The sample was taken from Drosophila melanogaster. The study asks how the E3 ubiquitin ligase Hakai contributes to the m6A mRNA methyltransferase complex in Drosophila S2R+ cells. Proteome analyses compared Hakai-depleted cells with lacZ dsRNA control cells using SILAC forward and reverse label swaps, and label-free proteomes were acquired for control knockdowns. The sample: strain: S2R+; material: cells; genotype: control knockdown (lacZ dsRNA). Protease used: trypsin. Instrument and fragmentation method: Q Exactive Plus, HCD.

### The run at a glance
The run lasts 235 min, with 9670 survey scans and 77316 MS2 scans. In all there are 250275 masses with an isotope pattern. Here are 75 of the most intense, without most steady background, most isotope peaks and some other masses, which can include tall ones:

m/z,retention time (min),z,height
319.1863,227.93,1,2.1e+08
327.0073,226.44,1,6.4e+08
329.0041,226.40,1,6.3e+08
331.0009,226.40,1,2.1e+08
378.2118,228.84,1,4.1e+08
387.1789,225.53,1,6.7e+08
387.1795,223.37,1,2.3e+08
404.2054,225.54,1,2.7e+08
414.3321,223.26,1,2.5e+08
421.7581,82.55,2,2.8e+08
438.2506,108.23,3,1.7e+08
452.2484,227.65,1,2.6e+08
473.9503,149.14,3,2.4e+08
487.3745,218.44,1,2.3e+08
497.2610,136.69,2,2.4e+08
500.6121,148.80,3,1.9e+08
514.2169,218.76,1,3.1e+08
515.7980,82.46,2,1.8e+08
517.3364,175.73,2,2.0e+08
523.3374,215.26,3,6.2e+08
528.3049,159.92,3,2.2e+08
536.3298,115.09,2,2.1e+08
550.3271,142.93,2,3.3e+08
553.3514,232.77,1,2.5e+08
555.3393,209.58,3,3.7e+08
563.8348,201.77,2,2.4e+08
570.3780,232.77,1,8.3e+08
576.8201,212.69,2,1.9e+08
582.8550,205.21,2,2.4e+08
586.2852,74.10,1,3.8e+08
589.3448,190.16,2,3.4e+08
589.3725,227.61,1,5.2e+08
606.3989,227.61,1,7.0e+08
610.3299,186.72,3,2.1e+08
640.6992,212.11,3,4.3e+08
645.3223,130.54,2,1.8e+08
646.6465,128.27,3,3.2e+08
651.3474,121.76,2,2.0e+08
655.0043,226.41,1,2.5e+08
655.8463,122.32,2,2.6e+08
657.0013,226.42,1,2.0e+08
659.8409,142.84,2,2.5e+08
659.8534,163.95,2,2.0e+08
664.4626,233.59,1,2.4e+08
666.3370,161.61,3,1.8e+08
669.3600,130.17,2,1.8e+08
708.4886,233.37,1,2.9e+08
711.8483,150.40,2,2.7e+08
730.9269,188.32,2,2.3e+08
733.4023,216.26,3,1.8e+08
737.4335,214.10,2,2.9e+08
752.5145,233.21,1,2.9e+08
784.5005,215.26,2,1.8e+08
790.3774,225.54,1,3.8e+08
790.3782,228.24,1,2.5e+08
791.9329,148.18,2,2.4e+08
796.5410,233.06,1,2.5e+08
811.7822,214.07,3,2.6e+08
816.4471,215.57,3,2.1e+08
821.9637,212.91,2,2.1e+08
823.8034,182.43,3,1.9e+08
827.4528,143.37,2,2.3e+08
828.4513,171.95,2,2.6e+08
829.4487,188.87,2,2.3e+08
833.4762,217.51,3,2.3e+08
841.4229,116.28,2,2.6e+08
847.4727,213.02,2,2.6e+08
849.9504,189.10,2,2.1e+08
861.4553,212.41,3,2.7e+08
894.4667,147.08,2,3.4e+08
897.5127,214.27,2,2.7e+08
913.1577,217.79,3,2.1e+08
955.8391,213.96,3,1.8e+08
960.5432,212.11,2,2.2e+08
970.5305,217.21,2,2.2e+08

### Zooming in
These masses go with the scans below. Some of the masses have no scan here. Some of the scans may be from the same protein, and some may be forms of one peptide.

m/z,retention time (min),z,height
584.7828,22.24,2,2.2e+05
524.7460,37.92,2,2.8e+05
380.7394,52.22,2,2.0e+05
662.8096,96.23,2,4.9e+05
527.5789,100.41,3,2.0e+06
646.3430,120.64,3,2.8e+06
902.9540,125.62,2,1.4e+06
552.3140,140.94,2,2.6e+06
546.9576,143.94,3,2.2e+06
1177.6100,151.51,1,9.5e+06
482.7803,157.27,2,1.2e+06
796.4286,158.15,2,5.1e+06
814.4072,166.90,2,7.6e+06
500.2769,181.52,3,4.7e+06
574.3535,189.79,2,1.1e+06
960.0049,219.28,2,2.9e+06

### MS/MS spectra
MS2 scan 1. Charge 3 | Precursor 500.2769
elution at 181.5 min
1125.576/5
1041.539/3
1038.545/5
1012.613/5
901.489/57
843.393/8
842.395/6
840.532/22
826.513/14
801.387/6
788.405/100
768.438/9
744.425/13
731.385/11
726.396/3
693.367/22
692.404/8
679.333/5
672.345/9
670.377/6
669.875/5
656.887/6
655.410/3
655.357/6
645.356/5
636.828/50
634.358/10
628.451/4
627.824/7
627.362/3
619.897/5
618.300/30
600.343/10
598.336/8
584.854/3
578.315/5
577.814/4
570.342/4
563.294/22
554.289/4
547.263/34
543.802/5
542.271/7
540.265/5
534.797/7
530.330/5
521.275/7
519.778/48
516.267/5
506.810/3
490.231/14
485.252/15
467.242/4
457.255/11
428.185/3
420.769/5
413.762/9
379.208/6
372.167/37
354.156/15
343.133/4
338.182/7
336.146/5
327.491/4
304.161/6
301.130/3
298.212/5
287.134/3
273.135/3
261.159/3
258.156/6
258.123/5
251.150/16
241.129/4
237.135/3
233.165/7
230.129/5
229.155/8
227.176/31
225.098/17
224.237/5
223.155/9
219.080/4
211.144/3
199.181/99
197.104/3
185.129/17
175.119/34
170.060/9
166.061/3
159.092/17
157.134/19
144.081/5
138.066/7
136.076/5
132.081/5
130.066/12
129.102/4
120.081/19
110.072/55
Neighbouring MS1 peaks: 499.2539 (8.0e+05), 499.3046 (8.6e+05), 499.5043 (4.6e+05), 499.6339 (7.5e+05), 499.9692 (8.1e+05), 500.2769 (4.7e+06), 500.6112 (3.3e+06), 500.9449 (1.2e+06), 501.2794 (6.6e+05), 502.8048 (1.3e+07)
Proposed sequence: LLFSHLGLAGWER - high, 99%
Ions assigned:
mz,ion
110.07,Imm-H
120.08,Imm-F
157.13,internal LA-CO
159.09,Imm-W
175.12,y1
185.13,internal LA
197.10,internal SH-CO
199.18,a2
223.16,internal HL-CO
225.10,internal SH
227.18,b2
233.17,internal LF-CO
251.15,internal HL
261.16,internal LF
287.13,y2-NH3
304.16,y2
338.18,internal SHL
354.16,internal FSH-H2O
372.17,internal FSH
485.25,internal LFSH
519.78,y9++
547.26,y4
554.29,y10-H2O++
563.29,y10++
570.34,a5
598.34,b5
618.30,y5
627.82,y11-H2O++
636.83,y11++
693.37,y12++
731.39,y6
768.44,b7
788.41,y7
901.49,y8
1038.55,y9
1125.58,y10

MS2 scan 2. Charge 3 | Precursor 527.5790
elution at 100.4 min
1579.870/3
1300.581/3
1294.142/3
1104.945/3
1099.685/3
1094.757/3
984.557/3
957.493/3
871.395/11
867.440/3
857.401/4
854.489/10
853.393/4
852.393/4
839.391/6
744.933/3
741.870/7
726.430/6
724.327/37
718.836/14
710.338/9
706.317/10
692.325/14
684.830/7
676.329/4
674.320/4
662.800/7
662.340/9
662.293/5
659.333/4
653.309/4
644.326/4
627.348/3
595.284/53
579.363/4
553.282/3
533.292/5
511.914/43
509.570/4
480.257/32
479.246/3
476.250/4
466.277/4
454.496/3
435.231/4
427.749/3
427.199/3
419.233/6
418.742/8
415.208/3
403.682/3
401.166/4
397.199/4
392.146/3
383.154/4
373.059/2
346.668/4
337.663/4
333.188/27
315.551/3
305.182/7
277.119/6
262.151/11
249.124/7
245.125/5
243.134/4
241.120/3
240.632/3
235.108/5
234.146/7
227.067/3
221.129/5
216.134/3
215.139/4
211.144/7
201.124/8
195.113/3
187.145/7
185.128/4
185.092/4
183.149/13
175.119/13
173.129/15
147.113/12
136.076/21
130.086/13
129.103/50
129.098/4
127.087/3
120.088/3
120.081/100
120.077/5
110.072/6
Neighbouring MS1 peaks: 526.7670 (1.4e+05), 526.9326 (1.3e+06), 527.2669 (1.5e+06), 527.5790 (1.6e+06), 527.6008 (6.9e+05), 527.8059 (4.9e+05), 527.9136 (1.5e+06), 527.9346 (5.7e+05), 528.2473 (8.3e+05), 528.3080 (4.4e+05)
Proposed sequence: YKESTTFEDFASR - fairly high, 95%
Ions assigned:
mz,ion
120.08,Imm-F
136.08,Imm-Y
175.12,y1
221.13,internal TF-CO
240.63,y4++
245.13,y2-NH3
249.12,internal TF
262.15,y2
277.12,internal FE
333.19,y3
346.67,b6-H2O++
392.15,internal FED
427.20,y7-H2O++
480.26,y4
595.28,y5
692.33,b6-H2O
706.32,y6-H2O
710.34,b6
724.33,y6
839.39,b7-H2O
857.40,b7
871.40,y7

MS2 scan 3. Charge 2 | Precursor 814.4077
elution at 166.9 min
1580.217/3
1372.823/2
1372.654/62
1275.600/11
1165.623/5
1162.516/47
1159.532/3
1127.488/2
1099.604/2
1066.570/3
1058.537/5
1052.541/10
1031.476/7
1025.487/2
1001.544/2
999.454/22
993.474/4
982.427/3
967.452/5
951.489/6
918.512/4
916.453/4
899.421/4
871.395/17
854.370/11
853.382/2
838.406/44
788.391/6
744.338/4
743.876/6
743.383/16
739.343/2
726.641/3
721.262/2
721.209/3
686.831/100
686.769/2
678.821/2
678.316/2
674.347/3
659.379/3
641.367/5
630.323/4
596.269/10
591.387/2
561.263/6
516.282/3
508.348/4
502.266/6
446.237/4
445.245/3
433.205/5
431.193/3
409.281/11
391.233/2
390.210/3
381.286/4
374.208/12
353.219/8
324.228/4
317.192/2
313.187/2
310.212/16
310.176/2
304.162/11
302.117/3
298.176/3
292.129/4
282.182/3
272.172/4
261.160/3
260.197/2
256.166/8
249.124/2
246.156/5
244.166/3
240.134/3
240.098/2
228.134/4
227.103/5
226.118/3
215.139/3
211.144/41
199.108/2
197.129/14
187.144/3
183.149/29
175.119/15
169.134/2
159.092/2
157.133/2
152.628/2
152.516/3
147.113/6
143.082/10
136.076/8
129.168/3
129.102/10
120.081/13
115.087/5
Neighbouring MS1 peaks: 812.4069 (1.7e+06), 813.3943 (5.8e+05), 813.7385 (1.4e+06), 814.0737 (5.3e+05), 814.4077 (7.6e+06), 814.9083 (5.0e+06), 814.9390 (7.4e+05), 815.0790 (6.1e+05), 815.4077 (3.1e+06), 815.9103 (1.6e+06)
Proposed sequence: AALPLYQQFYEER - high, 99%
Ions assigned:
mz,ion
115.09,a2
120.08,Imm-F
136.08,Imm-Y
143.08,b2
175.12,y1
183.15,internal LP-CO
211.14,internal LP
256.17,b3
282.18,internal ALP
292.13,internal YQ
304.16,y2
324.23,internal LPL
353.22,b4
374.21,internal PLY
433.21,y3
502.27,internal PLYQ
596.27,y4
630.32,internal PLYQQ
678.32,y10-NH3++
678.82,y10-NH3++ M+1
686.83,y10++
853.38,y6-H2O
854.37,y6-NH3
871.40,y6
982.43,y7-NH3
999.45,y7
1162.52,y8
1275.60,y9
1372.65,y10

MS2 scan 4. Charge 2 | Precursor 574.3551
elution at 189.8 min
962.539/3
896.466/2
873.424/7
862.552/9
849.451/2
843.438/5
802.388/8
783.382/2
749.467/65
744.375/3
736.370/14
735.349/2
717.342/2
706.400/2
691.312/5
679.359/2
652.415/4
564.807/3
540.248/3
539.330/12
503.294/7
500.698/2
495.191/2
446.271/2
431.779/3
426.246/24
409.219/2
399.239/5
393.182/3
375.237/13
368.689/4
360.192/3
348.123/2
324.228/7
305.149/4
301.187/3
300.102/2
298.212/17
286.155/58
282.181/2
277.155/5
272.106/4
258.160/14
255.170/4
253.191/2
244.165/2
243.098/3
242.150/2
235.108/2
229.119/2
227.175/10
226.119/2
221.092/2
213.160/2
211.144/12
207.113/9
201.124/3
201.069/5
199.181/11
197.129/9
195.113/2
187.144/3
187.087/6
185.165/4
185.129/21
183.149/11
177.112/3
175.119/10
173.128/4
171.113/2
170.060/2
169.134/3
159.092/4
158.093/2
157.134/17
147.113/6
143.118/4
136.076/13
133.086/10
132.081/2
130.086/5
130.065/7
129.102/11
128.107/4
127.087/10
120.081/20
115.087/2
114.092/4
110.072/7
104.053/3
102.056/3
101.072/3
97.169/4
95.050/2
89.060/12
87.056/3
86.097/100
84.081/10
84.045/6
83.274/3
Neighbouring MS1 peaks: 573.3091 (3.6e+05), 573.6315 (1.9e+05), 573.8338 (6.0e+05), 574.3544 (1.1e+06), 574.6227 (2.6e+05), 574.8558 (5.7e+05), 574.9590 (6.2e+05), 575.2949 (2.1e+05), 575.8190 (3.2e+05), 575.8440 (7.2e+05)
Proposed sequence: VWLPILPPGR - fairly high, 85%
Ions assigned:
mz,ion
86.10,Imm-L/I
158.09,y1-NH3
159.09,Imm-W
175.12,y1
183.15,internal LP-CO
195.11,internal PP
199.18,internal IL-CO
211.14,internal LP
227.18,internal IL
258.16,a2
286.16,b2
324.23,internal LPI
375.24,y7++
399.24,b3
409.22,y4-NH3
426.25,y4
431.78,y8++
539.33,y5
652.42,y6
749.47,y7
862.55,y8
Another precursor seems to contribute: YGAAMALGIAC(nem)AGTGLR, charge 3, m/z 574.29; its peaks: b2 221.09, y4 446.27, y5 503.29, b8 735.35, y7 802.39, y8 873.42

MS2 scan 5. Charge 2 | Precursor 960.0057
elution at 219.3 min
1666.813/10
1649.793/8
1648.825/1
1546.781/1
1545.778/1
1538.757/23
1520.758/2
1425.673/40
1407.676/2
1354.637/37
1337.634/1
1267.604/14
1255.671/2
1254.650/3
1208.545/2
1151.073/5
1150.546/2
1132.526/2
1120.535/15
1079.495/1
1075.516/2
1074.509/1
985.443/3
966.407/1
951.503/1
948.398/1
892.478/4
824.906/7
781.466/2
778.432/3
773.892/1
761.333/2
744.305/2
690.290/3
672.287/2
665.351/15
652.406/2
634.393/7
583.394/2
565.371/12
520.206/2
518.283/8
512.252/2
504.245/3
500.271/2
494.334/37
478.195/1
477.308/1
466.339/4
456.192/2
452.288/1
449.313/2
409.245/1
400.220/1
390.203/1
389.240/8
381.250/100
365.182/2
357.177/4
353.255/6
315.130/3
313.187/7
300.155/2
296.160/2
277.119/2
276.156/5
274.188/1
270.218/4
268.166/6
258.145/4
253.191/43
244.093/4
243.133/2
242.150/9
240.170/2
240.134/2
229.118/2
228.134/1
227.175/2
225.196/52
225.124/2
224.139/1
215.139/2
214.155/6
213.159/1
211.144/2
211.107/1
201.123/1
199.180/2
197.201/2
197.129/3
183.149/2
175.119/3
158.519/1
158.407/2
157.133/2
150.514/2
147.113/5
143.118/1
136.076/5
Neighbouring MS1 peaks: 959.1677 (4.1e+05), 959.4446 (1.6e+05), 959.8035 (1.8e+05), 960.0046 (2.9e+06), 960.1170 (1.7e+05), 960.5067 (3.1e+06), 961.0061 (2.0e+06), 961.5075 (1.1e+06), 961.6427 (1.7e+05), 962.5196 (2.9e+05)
Proposed sequence: no peptide assigned

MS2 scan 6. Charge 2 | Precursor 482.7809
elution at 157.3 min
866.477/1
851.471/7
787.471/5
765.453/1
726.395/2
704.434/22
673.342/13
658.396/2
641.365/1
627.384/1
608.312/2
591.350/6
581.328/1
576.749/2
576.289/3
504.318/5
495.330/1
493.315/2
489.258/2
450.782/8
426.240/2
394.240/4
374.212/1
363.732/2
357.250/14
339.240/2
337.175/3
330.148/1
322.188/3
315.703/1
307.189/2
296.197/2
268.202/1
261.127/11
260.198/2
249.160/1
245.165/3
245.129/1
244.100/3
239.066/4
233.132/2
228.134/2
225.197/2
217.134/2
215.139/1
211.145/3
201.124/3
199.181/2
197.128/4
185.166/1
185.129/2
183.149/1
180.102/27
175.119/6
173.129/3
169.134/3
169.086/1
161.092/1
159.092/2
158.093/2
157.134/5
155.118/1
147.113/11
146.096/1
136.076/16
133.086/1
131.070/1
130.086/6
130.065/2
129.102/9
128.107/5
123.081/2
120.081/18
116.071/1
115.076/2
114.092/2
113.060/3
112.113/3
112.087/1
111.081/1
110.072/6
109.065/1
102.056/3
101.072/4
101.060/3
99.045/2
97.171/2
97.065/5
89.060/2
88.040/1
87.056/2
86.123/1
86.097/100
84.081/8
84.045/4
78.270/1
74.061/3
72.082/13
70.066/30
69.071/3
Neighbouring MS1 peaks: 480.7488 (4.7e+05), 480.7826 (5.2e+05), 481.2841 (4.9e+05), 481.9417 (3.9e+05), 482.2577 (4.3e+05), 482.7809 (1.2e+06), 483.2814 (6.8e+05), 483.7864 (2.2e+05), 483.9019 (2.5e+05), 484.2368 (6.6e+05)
Proposed sequence: IM(ox)LSFPLK - high, 99%
Ions assigned:
mz,ion
70.07,Imm-P
84.08,Imm-K-NH3
86.10,Imm-L/I
120.08,Imm-F
129.10,y1-H2O
130.09,y1-NH3
147.11,y1
173.13,internal LS-CO
183.15,internal PL-CO
197.13,b2-CH4SO
201.12,internal LS
211.15,internal PL
217.13,internal FP-CO
233.13,a2
245.13,internal FP
260.20,y2
261.13,b2
339.24,y3-H2O
357.25,y3
374.21,b3
394.24,y7-CH4SO++
426.24,y7++
450.78,parent-CH4SO++
504.32,y4
591.35,y5
608.31,b5
641.37,b6-CH4SO
704.43,y6
787.47,y7-CH4SO
851.47,y7

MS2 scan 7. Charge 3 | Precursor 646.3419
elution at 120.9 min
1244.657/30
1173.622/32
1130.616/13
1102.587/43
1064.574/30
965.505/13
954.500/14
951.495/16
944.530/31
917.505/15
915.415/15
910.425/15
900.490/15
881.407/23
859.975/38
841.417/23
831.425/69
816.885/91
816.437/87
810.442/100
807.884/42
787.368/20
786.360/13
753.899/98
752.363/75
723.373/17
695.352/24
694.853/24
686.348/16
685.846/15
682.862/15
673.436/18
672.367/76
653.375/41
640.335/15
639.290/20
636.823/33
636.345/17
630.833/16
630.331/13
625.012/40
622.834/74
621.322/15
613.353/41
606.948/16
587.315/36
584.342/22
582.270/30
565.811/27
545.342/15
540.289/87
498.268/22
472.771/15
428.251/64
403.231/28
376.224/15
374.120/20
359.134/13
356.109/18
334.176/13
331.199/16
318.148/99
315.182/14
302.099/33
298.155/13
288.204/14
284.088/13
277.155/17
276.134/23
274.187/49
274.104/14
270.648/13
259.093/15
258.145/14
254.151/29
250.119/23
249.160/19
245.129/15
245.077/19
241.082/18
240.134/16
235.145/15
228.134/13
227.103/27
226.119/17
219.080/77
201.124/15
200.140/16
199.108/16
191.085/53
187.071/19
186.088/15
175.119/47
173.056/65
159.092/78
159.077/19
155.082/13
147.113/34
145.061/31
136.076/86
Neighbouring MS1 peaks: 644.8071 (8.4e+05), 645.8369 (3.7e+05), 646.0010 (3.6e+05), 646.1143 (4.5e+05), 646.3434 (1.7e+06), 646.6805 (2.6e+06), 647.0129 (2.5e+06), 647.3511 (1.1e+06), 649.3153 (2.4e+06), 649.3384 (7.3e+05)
Proposed sequence: M(ox)AVIYVAAGQEDKGSILR - high, 99%
Ions assigned:
mz,ion
136.08,Imm-Y
155.08,b2-CH4SO
175.12,y1
191.09,a2
219.08,b2
240.13,internal GSI-H2O
254.15,b3-CH4SO
258.15,internal GSI
288.20,y2
318.15,b3
334.18,internal YVA
376.22,internal VIY
545.34,y5
587.32,y11++
622.83,y12++
625.01,parent-CH4SO+++
640.34,parent-H2O+++
672.37,y13++
673.44,y6
753.90,y14++
810.44,y15++
859.98,y16++
917.51,y8
1102.59,y10
1173.62,y11
1244.66,y12

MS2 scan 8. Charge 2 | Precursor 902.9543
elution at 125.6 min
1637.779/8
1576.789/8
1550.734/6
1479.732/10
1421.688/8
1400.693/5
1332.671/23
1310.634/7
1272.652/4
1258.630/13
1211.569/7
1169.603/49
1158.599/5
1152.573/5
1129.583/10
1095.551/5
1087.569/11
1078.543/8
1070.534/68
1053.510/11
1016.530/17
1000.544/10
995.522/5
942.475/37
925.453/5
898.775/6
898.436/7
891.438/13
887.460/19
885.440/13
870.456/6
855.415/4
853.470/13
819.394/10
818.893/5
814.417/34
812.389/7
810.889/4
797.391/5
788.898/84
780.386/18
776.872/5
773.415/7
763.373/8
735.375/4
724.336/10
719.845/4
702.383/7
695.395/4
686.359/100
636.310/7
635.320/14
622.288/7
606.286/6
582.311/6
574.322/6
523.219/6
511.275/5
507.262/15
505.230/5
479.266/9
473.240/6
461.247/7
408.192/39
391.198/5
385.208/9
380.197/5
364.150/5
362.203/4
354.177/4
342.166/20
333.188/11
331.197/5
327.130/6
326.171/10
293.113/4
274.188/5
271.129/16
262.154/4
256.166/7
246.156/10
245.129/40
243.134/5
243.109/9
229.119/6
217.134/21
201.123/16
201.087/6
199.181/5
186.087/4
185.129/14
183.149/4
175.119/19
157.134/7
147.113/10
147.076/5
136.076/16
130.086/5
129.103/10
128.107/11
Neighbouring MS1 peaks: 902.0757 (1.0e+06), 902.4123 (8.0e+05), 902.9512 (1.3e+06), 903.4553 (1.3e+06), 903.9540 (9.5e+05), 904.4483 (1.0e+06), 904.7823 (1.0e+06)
Proposed sequence: DIPFYVQQQPQQSAR - high, 99%
Ions assigned:
mz,ion
136.08,Imm-Y
175.12,y1
201.12,a2
217.13,internal PF-CO
229.12,b2
245.13,internal PF
246.16,y2
326.17,b3
333.19,y3
354.18,internal QQP
391.20,internal YVQ
408.19,internal PFY
461.25,y4
473.24,b4
507.26,internal PFYV
635.32,internal PFYVQ
636.31,b5
686.36,y6
735.38,b6
763.37,internal PFYVQQ
780.39,y13-NH3++
788.90,y13++
797.39,y7-NH3
814.42,y7
925.45,y8-NH3
942.48,y8
1053.51,y9-NH3
1070.53,y9
1152.57,y10-NH3
1169.60,y10
1332.67,y11
1479.73,y12
1576.79,y13

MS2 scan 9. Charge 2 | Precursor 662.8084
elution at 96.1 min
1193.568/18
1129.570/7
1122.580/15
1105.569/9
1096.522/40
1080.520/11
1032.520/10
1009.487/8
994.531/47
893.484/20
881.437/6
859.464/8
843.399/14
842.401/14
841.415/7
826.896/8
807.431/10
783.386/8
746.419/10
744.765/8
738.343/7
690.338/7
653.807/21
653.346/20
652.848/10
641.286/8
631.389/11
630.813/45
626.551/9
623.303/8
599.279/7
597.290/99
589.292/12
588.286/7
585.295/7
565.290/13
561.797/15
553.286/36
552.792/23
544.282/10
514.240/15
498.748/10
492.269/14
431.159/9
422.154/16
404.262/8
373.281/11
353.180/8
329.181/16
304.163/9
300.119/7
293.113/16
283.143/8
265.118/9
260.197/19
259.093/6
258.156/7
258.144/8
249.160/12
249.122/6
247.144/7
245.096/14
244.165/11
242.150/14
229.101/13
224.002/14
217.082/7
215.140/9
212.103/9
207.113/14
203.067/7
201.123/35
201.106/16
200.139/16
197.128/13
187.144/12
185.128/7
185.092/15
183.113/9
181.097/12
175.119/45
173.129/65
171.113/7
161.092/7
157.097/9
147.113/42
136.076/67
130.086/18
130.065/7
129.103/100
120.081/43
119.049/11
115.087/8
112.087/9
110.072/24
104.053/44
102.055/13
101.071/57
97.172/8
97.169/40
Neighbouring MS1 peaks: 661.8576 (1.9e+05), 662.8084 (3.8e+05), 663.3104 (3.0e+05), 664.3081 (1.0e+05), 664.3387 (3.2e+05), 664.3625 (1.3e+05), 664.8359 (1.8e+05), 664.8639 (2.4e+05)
Proposed sequence: MPSDSSEAM(ox)LLK - high, 99%
Ions assigned:
mz,ion
102.06,Imm-E
104.05,Imm-M
129.10,y1-H2O
130.09,y1-NH3
147.11,y1
201.11,a2
229.10,b2
260.20,y2
300.12,internal PSD
373.28,y3
431.16,b4
565.29,y11-CH4SO++
588.29,y11-H2O++
597.29,y11++
630.81,parent-CH4SO++
653.81,parent-H2O++
807.43,y7
1009.49,y9
1032.52,y10-CH4SO
1096.52,y10
1129.57,y11-CH4SO
1193.57,y11

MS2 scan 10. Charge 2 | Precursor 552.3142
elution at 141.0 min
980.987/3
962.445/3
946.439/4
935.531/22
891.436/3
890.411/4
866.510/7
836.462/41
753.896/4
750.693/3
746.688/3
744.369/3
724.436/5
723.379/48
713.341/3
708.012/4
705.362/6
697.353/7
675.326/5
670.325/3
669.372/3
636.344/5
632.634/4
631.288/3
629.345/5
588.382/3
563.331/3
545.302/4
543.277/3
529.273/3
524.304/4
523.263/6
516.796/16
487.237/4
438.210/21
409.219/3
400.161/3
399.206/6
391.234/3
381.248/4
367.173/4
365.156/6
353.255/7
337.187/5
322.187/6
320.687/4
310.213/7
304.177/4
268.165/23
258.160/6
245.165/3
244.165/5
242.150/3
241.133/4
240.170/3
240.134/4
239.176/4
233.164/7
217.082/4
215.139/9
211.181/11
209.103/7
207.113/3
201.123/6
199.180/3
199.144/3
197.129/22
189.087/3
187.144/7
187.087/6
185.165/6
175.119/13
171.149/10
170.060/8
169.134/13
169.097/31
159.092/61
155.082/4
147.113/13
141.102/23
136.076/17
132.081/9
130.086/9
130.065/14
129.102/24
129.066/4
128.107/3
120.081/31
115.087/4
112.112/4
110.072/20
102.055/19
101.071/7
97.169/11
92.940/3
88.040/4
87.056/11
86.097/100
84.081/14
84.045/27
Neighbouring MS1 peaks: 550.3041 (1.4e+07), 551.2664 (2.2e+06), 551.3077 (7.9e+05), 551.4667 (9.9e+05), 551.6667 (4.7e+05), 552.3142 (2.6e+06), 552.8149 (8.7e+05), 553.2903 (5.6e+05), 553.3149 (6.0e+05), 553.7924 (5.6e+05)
Proposed sequence: APVISLNSFR - high, 99%
Ions assigned:
mz,ion
86.10,Imm-L/I
87.06,Imm-N
120.08,Imm-F
141.10,a2
169.10,b2
175.12,y1
240.17,a3
268.17,b3
304.18,y2-H2O
310.21,internal PVI
322.19,y2
353.26,a4
381.25,b4
409.22,y3
516.80,y9++
523.26,y4
636.34,y5
705.36,y6-H2O
723.38,y6
836.46,y7
935.53,y8

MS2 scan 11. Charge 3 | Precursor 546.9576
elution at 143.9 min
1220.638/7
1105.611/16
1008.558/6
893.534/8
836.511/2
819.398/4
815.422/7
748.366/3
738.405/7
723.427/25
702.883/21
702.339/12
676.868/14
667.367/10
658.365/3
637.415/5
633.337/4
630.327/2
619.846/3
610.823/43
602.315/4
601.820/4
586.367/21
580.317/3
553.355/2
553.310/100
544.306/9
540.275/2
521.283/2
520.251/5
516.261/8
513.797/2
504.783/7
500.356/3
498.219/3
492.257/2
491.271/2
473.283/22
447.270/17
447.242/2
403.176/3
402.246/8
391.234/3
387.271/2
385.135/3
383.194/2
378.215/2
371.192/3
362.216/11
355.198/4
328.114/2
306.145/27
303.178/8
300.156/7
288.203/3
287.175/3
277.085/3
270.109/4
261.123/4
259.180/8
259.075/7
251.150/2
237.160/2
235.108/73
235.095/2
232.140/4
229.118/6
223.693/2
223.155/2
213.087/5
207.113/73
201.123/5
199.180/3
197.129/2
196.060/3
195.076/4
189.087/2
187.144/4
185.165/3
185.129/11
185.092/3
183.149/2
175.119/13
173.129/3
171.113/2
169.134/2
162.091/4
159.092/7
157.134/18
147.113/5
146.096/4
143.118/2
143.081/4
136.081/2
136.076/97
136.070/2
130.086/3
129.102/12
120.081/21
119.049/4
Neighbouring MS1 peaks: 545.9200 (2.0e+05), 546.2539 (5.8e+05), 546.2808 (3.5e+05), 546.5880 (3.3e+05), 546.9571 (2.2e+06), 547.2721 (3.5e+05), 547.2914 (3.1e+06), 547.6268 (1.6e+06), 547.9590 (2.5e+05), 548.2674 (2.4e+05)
Proposed sequence: YAAIDPDGLHLAVAGR - high, 99%
Ions assigned:
mz,ion
136.08,Imm-Y
143.08,internal AA
143.12,internal GL-CO
157.13,internal AI-CO
171.11,internal GL
175.12,y1
185.09,internal DP-CO
185.13,internal AI
201.12,internal ID-CO
207.11,a2
213.09,internal DP
223.16,internal LH-CO
229.12,internal ID
232.14,y2
235.11,b2
251.15,internal LH
270.11,internal PDG
300.16,internal AID
303.18,y3
306.15,b3
328.11,internal DPD
362.22,y7++
371.19,internal AAID
383.19,internal PDGL
385.14,internal DPDG
402.25,y4
447.27,y9++
473.28,y5
504.78,y10++
520.25,internal PDGLH
544.31,y11-H2O++
553.31,y11++
586.37,y6
601.82,y12-H2O++
602.32,y12-NH3++
610.82,y12++
633.34,internal PDGLHL
658.37,y13-H2O++
667.37,y13++
702.88,y14++
723.43,y7
738.41,y15++
836.51,y8
893.53,y9
1008.56,y10
1105.61,y11
1220.64,y12

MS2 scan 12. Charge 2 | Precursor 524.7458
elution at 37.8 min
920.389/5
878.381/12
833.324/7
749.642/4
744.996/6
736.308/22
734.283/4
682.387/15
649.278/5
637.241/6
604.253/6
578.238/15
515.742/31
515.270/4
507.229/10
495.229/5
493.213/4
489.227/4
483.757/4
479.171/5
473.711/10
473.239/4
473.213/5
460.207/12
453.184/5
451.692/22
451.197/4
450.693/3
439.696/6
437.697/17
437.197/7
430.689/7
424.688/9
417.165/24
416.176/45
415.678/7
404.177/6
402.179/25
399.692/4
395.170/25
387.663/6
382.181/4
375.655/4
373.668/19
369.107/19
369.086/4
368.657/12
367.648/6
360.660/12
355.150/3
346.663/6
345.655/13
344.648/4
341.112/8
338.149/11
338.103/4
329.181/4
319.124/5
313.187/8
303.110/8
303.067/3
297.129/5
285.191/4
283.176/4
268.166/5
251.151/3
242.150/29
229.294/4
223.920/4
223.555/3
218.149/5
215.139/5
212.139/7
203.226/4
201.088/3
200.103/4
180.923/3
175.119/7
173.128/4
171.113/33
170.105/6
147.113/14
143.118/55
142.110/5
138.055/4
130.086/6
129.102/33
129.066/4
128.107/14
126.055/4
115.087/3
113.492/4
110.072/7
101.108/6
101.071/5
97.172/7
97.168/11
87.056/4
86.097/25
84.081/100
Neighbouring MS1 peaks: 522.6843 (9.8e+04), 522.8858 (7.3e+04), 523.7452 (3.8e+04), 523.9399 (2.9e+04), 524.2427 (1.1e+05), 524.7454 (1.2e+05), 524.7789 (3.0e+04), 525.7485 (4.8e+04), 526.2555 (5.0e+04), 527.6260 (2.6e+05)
Proposed sequence: unassigned

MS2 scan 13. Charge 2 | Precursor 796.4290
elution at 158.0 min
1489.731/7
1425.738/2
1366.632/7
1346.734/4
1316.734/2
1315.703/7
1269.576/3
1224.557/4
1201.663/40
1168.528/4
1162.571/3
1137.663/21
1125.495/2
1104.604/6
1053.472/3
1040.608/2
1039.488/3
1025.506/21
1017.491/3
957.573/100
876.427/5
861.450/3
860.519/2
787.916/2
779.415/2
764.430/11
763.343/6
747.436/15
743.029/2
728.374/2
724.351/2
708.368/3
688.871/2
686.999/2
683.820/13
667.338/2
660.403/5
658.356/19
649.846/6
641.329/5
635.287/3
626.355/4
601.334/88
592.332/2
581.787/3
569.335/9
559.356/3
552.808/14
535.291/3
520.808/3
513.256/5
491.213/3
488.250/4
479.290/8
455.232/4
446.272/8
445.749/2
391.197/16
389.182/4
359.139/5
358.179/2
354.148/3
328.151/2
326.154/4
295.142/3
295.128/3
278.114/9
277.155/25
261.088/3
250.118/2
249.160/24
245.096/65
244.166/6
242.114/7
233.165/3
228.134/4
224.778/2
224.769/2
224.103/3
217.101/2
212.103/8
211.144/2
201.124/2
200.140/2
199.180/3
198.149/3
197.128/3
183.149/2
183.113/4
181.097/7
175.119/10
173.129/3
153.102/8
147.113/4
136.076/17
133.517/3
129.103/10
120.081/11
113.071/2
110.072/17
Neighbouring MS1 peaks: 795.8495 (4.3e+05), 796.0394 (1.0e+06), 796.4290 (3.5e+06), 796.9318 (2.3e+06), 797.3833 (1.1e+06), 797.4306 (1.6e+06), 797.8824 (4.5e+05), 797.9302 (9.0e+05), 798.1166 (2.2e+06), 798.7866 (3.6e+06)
Proposed sequence: IYNPM(ox)PLSTLGTLR - high, 99%
Ions assigned:
mz,ion
136.08,Imm-Y
173.13,internal LS-CO
175.12,y1
183.11,internal LS-H2O
183.15,internal PL-CO
201.12,internal LS
211.14,internal PL
212.10,internal NP
217.10,internal PM(ox)-CO
245.10,internal PM(ox)
249.16,a2
250.12,internal YN-CO
277.16,b2
278.11,internal YN
358.18,internal M(ox)PL
359.14,internal NPM(ox)
391.20,b3
446.27,y4
455.23,internal PM(ox)PL
479.29,y9++
488.25,b4
520.81,y10-CH4SO++
552.81,y10++
559.36,y5
569.34,y11-CH4SO++
592.33,y11-H2O++
601.33,y11++
626.36,y12-CH4SO++
635.29,b5
649.85,y12-NH3++
658.36,y12++
660.40,y6
747.44,y7
764.43,parent-CH4SO++
787.92,parent-NH3++
860.52,y8
957.57,y9
1040.61,y10-CH4SO
1104.60,y10
1137.66,y11-CH4SO
1201.66,y11
1315.70,y12
Another precursor seems to contribute: LNPTEYLTSTAC(nem)R, charge 2, m/z 797.38; its peaks: b2 228.13, y6 763.34, y7 876.43, y8 1039.49, y9 1168.53, y10 1269.58, y11 1366.63

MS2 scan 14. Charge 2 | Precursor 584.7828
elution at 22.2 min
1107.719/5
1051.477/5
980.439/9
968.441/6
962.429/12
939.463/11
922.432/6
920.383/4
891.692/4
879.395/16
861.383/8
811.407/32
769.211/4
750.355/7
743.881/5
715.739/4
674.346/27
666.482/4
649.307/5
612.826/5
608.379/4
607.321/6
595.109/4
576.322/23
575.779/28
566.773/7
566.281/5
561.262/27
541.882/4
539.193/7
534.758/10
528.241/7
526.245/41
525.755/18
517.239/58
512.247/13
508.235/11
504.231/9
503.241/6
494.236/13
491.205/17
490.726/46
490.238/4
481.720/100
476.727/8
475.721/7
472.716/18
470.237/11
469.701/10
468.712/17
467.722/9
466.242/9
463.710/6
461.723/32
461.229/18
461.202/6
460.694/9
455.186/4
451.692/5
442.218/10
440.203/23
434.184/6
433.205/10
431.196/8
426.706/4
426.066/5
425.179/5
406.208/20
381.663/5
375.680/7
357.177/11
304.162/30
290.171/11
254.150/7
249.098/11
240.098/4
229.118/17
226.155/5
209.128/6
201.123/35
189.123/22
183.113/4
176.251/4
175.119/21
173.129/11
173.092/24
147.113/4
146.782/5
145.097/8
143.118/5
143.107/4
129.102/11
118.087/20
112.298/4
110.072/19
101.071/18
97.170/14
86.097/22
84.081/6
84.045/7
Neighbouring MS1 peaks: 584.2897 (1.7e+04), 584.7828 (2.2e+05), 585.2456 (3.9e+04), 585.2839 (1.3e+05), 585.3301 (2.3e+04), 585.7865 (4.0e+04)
Proposed sequence: LSSHSHTETAV - high, 99%
Ions assigned:
mz,ion
84.05,Imm-E-H2O
86.10,Imm-L/I
110.07,Imm-H
118.09,y1
145.10,internal TA-CO
173.09,internal TA
173.13,a2
183.11,b2-H2O
189.12,y2
201.12,b2
290.17,y3
375.68,b7++
431.20,b8-H2O++
440.20,b8++
455.19,internal SHTE
475.72,y9-H2O++
481.72,b9-H2O++
490.73,b9++
494.24,b5-H2O
512.25,b5
517.24,b10-H2O++
526.25,b10++
528.24,y10++
575.78,parent-H2O++
649.31,b6
750.36,b7
861.38,b8-H2O
879.40,b8
962.43,b9-H2O
968.44,y9
980.44,b9
1051.48,b10
Another precursor seems to contribute: VEQHLQEER, charge 2, m/z 584.29; its peaks: y1 175.12, b2 229.12, y2 304.16, b3 357.18, y3 433.21, y4 561.26, b5 607.32, y5 674.35, y6 811.41, y7 939.46

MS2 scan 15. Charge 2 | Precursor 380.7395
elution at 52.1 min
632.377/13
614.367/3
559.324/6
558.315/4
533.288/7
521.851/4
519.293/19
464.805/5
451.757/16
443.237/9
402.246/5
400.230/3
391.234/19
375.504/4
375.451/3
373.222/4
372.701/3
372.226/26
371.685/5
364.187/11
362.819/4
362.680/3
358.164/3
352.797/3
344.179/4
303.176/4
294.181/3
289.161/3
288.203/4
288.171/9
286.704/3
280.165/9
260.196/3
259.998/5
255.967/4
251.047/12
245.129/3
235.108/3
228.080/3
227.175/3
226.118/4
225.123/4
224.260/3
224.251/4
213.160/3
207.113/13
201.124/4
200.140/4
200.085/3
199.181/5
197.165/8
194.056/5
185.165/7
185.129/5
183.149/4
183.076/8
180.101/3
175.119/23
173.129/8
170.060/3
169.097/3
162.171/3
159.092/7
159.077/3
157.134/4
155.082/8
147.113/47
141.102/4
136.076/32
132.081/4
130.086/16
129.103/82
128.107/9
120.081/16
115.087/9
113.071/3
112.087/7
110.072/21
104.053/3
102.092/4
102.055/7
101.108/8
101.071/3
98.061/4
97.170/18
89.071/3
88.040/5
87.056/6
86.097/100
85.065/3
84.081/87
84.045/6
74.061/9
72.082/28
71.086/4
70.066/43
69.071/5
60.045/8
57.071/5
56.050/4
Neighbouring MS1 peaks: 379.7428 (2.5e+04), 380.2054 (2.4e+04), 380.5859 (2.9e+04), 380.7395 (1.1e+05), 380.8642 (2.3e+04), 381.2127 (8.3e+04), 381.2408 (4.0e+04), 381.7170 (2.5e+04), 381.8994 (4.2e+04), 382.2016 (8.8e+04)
Proposed sequence: KLGAPFK - medium, 65%
Ions assigned:
mz,ion
70.07,Imm-P
84.08,Imm-K-NH3
86.10,Imm-L/I
101.11,a1
120.08,Imm-F
129.10,y1-H2O
130.09,y1-NH3
147.11,y1
226.12,internal GAP
294.18,y2
372.23,parent-NH3++
373.22,y3-H2O
391.23,y3
519.29,y5
614.37,b6
632.38,y6

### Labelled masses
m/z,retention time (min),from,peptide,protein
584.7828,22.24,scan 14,LSSHSHTETAV,PMCA
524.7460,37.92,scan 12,unassigned,-
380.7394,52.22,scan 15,KLGAPFK (uncertain),"CG5521, if the peptide is right"
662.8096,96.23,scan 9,MPSDSSEAM(ox)LLK,CG5521
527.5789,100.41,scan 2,YKESTTFEDFASR,CG5521
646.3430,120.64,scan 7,M(ox)AVIYVAAGQEDKGSILR,CG5521
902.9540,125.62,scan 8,DIPFYVQQQPQQSAR,Rich
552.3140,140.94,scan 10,APVISLNSFR,Rich
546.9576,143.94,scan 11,YAAIDPDGLHLAVAGR,Rich
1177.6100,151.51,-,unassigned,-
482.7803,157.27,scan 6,IM(ox)LSFPLK,Rich
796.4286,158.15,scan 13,IYNPM(ox)PLSTLGTLR,CG5521
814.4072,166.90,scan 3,AALPLYQQFYEER,CG5521
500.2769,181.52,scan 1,LLFSHLGLAGWER,CG5521
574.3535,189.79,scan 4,VWLPILPPGR,Rich
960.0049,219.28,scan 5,unassigned,-

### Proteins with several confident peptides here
- Scans 1, 2, 3, 7, 9 and 13: 6 peptides of Probable Rho GTPase-activating protein CG5521 (CG5521, Q9VB98). These scans cover residues 1583-1595, 1626-1643, 1701-1712, 1800-1812 and 1823-1849 of its 1958 residues. Scan 15 may belong here too.
- Scans 4, 6, 8, 10 and 11: 5 peptides of Guanine nucleotide exchange factor subunit Rich (Rich, Q9V3C5). These scans cover residues 192-206, 499-514, 587-596, 728-737 and 758-765 of its 1429 residues.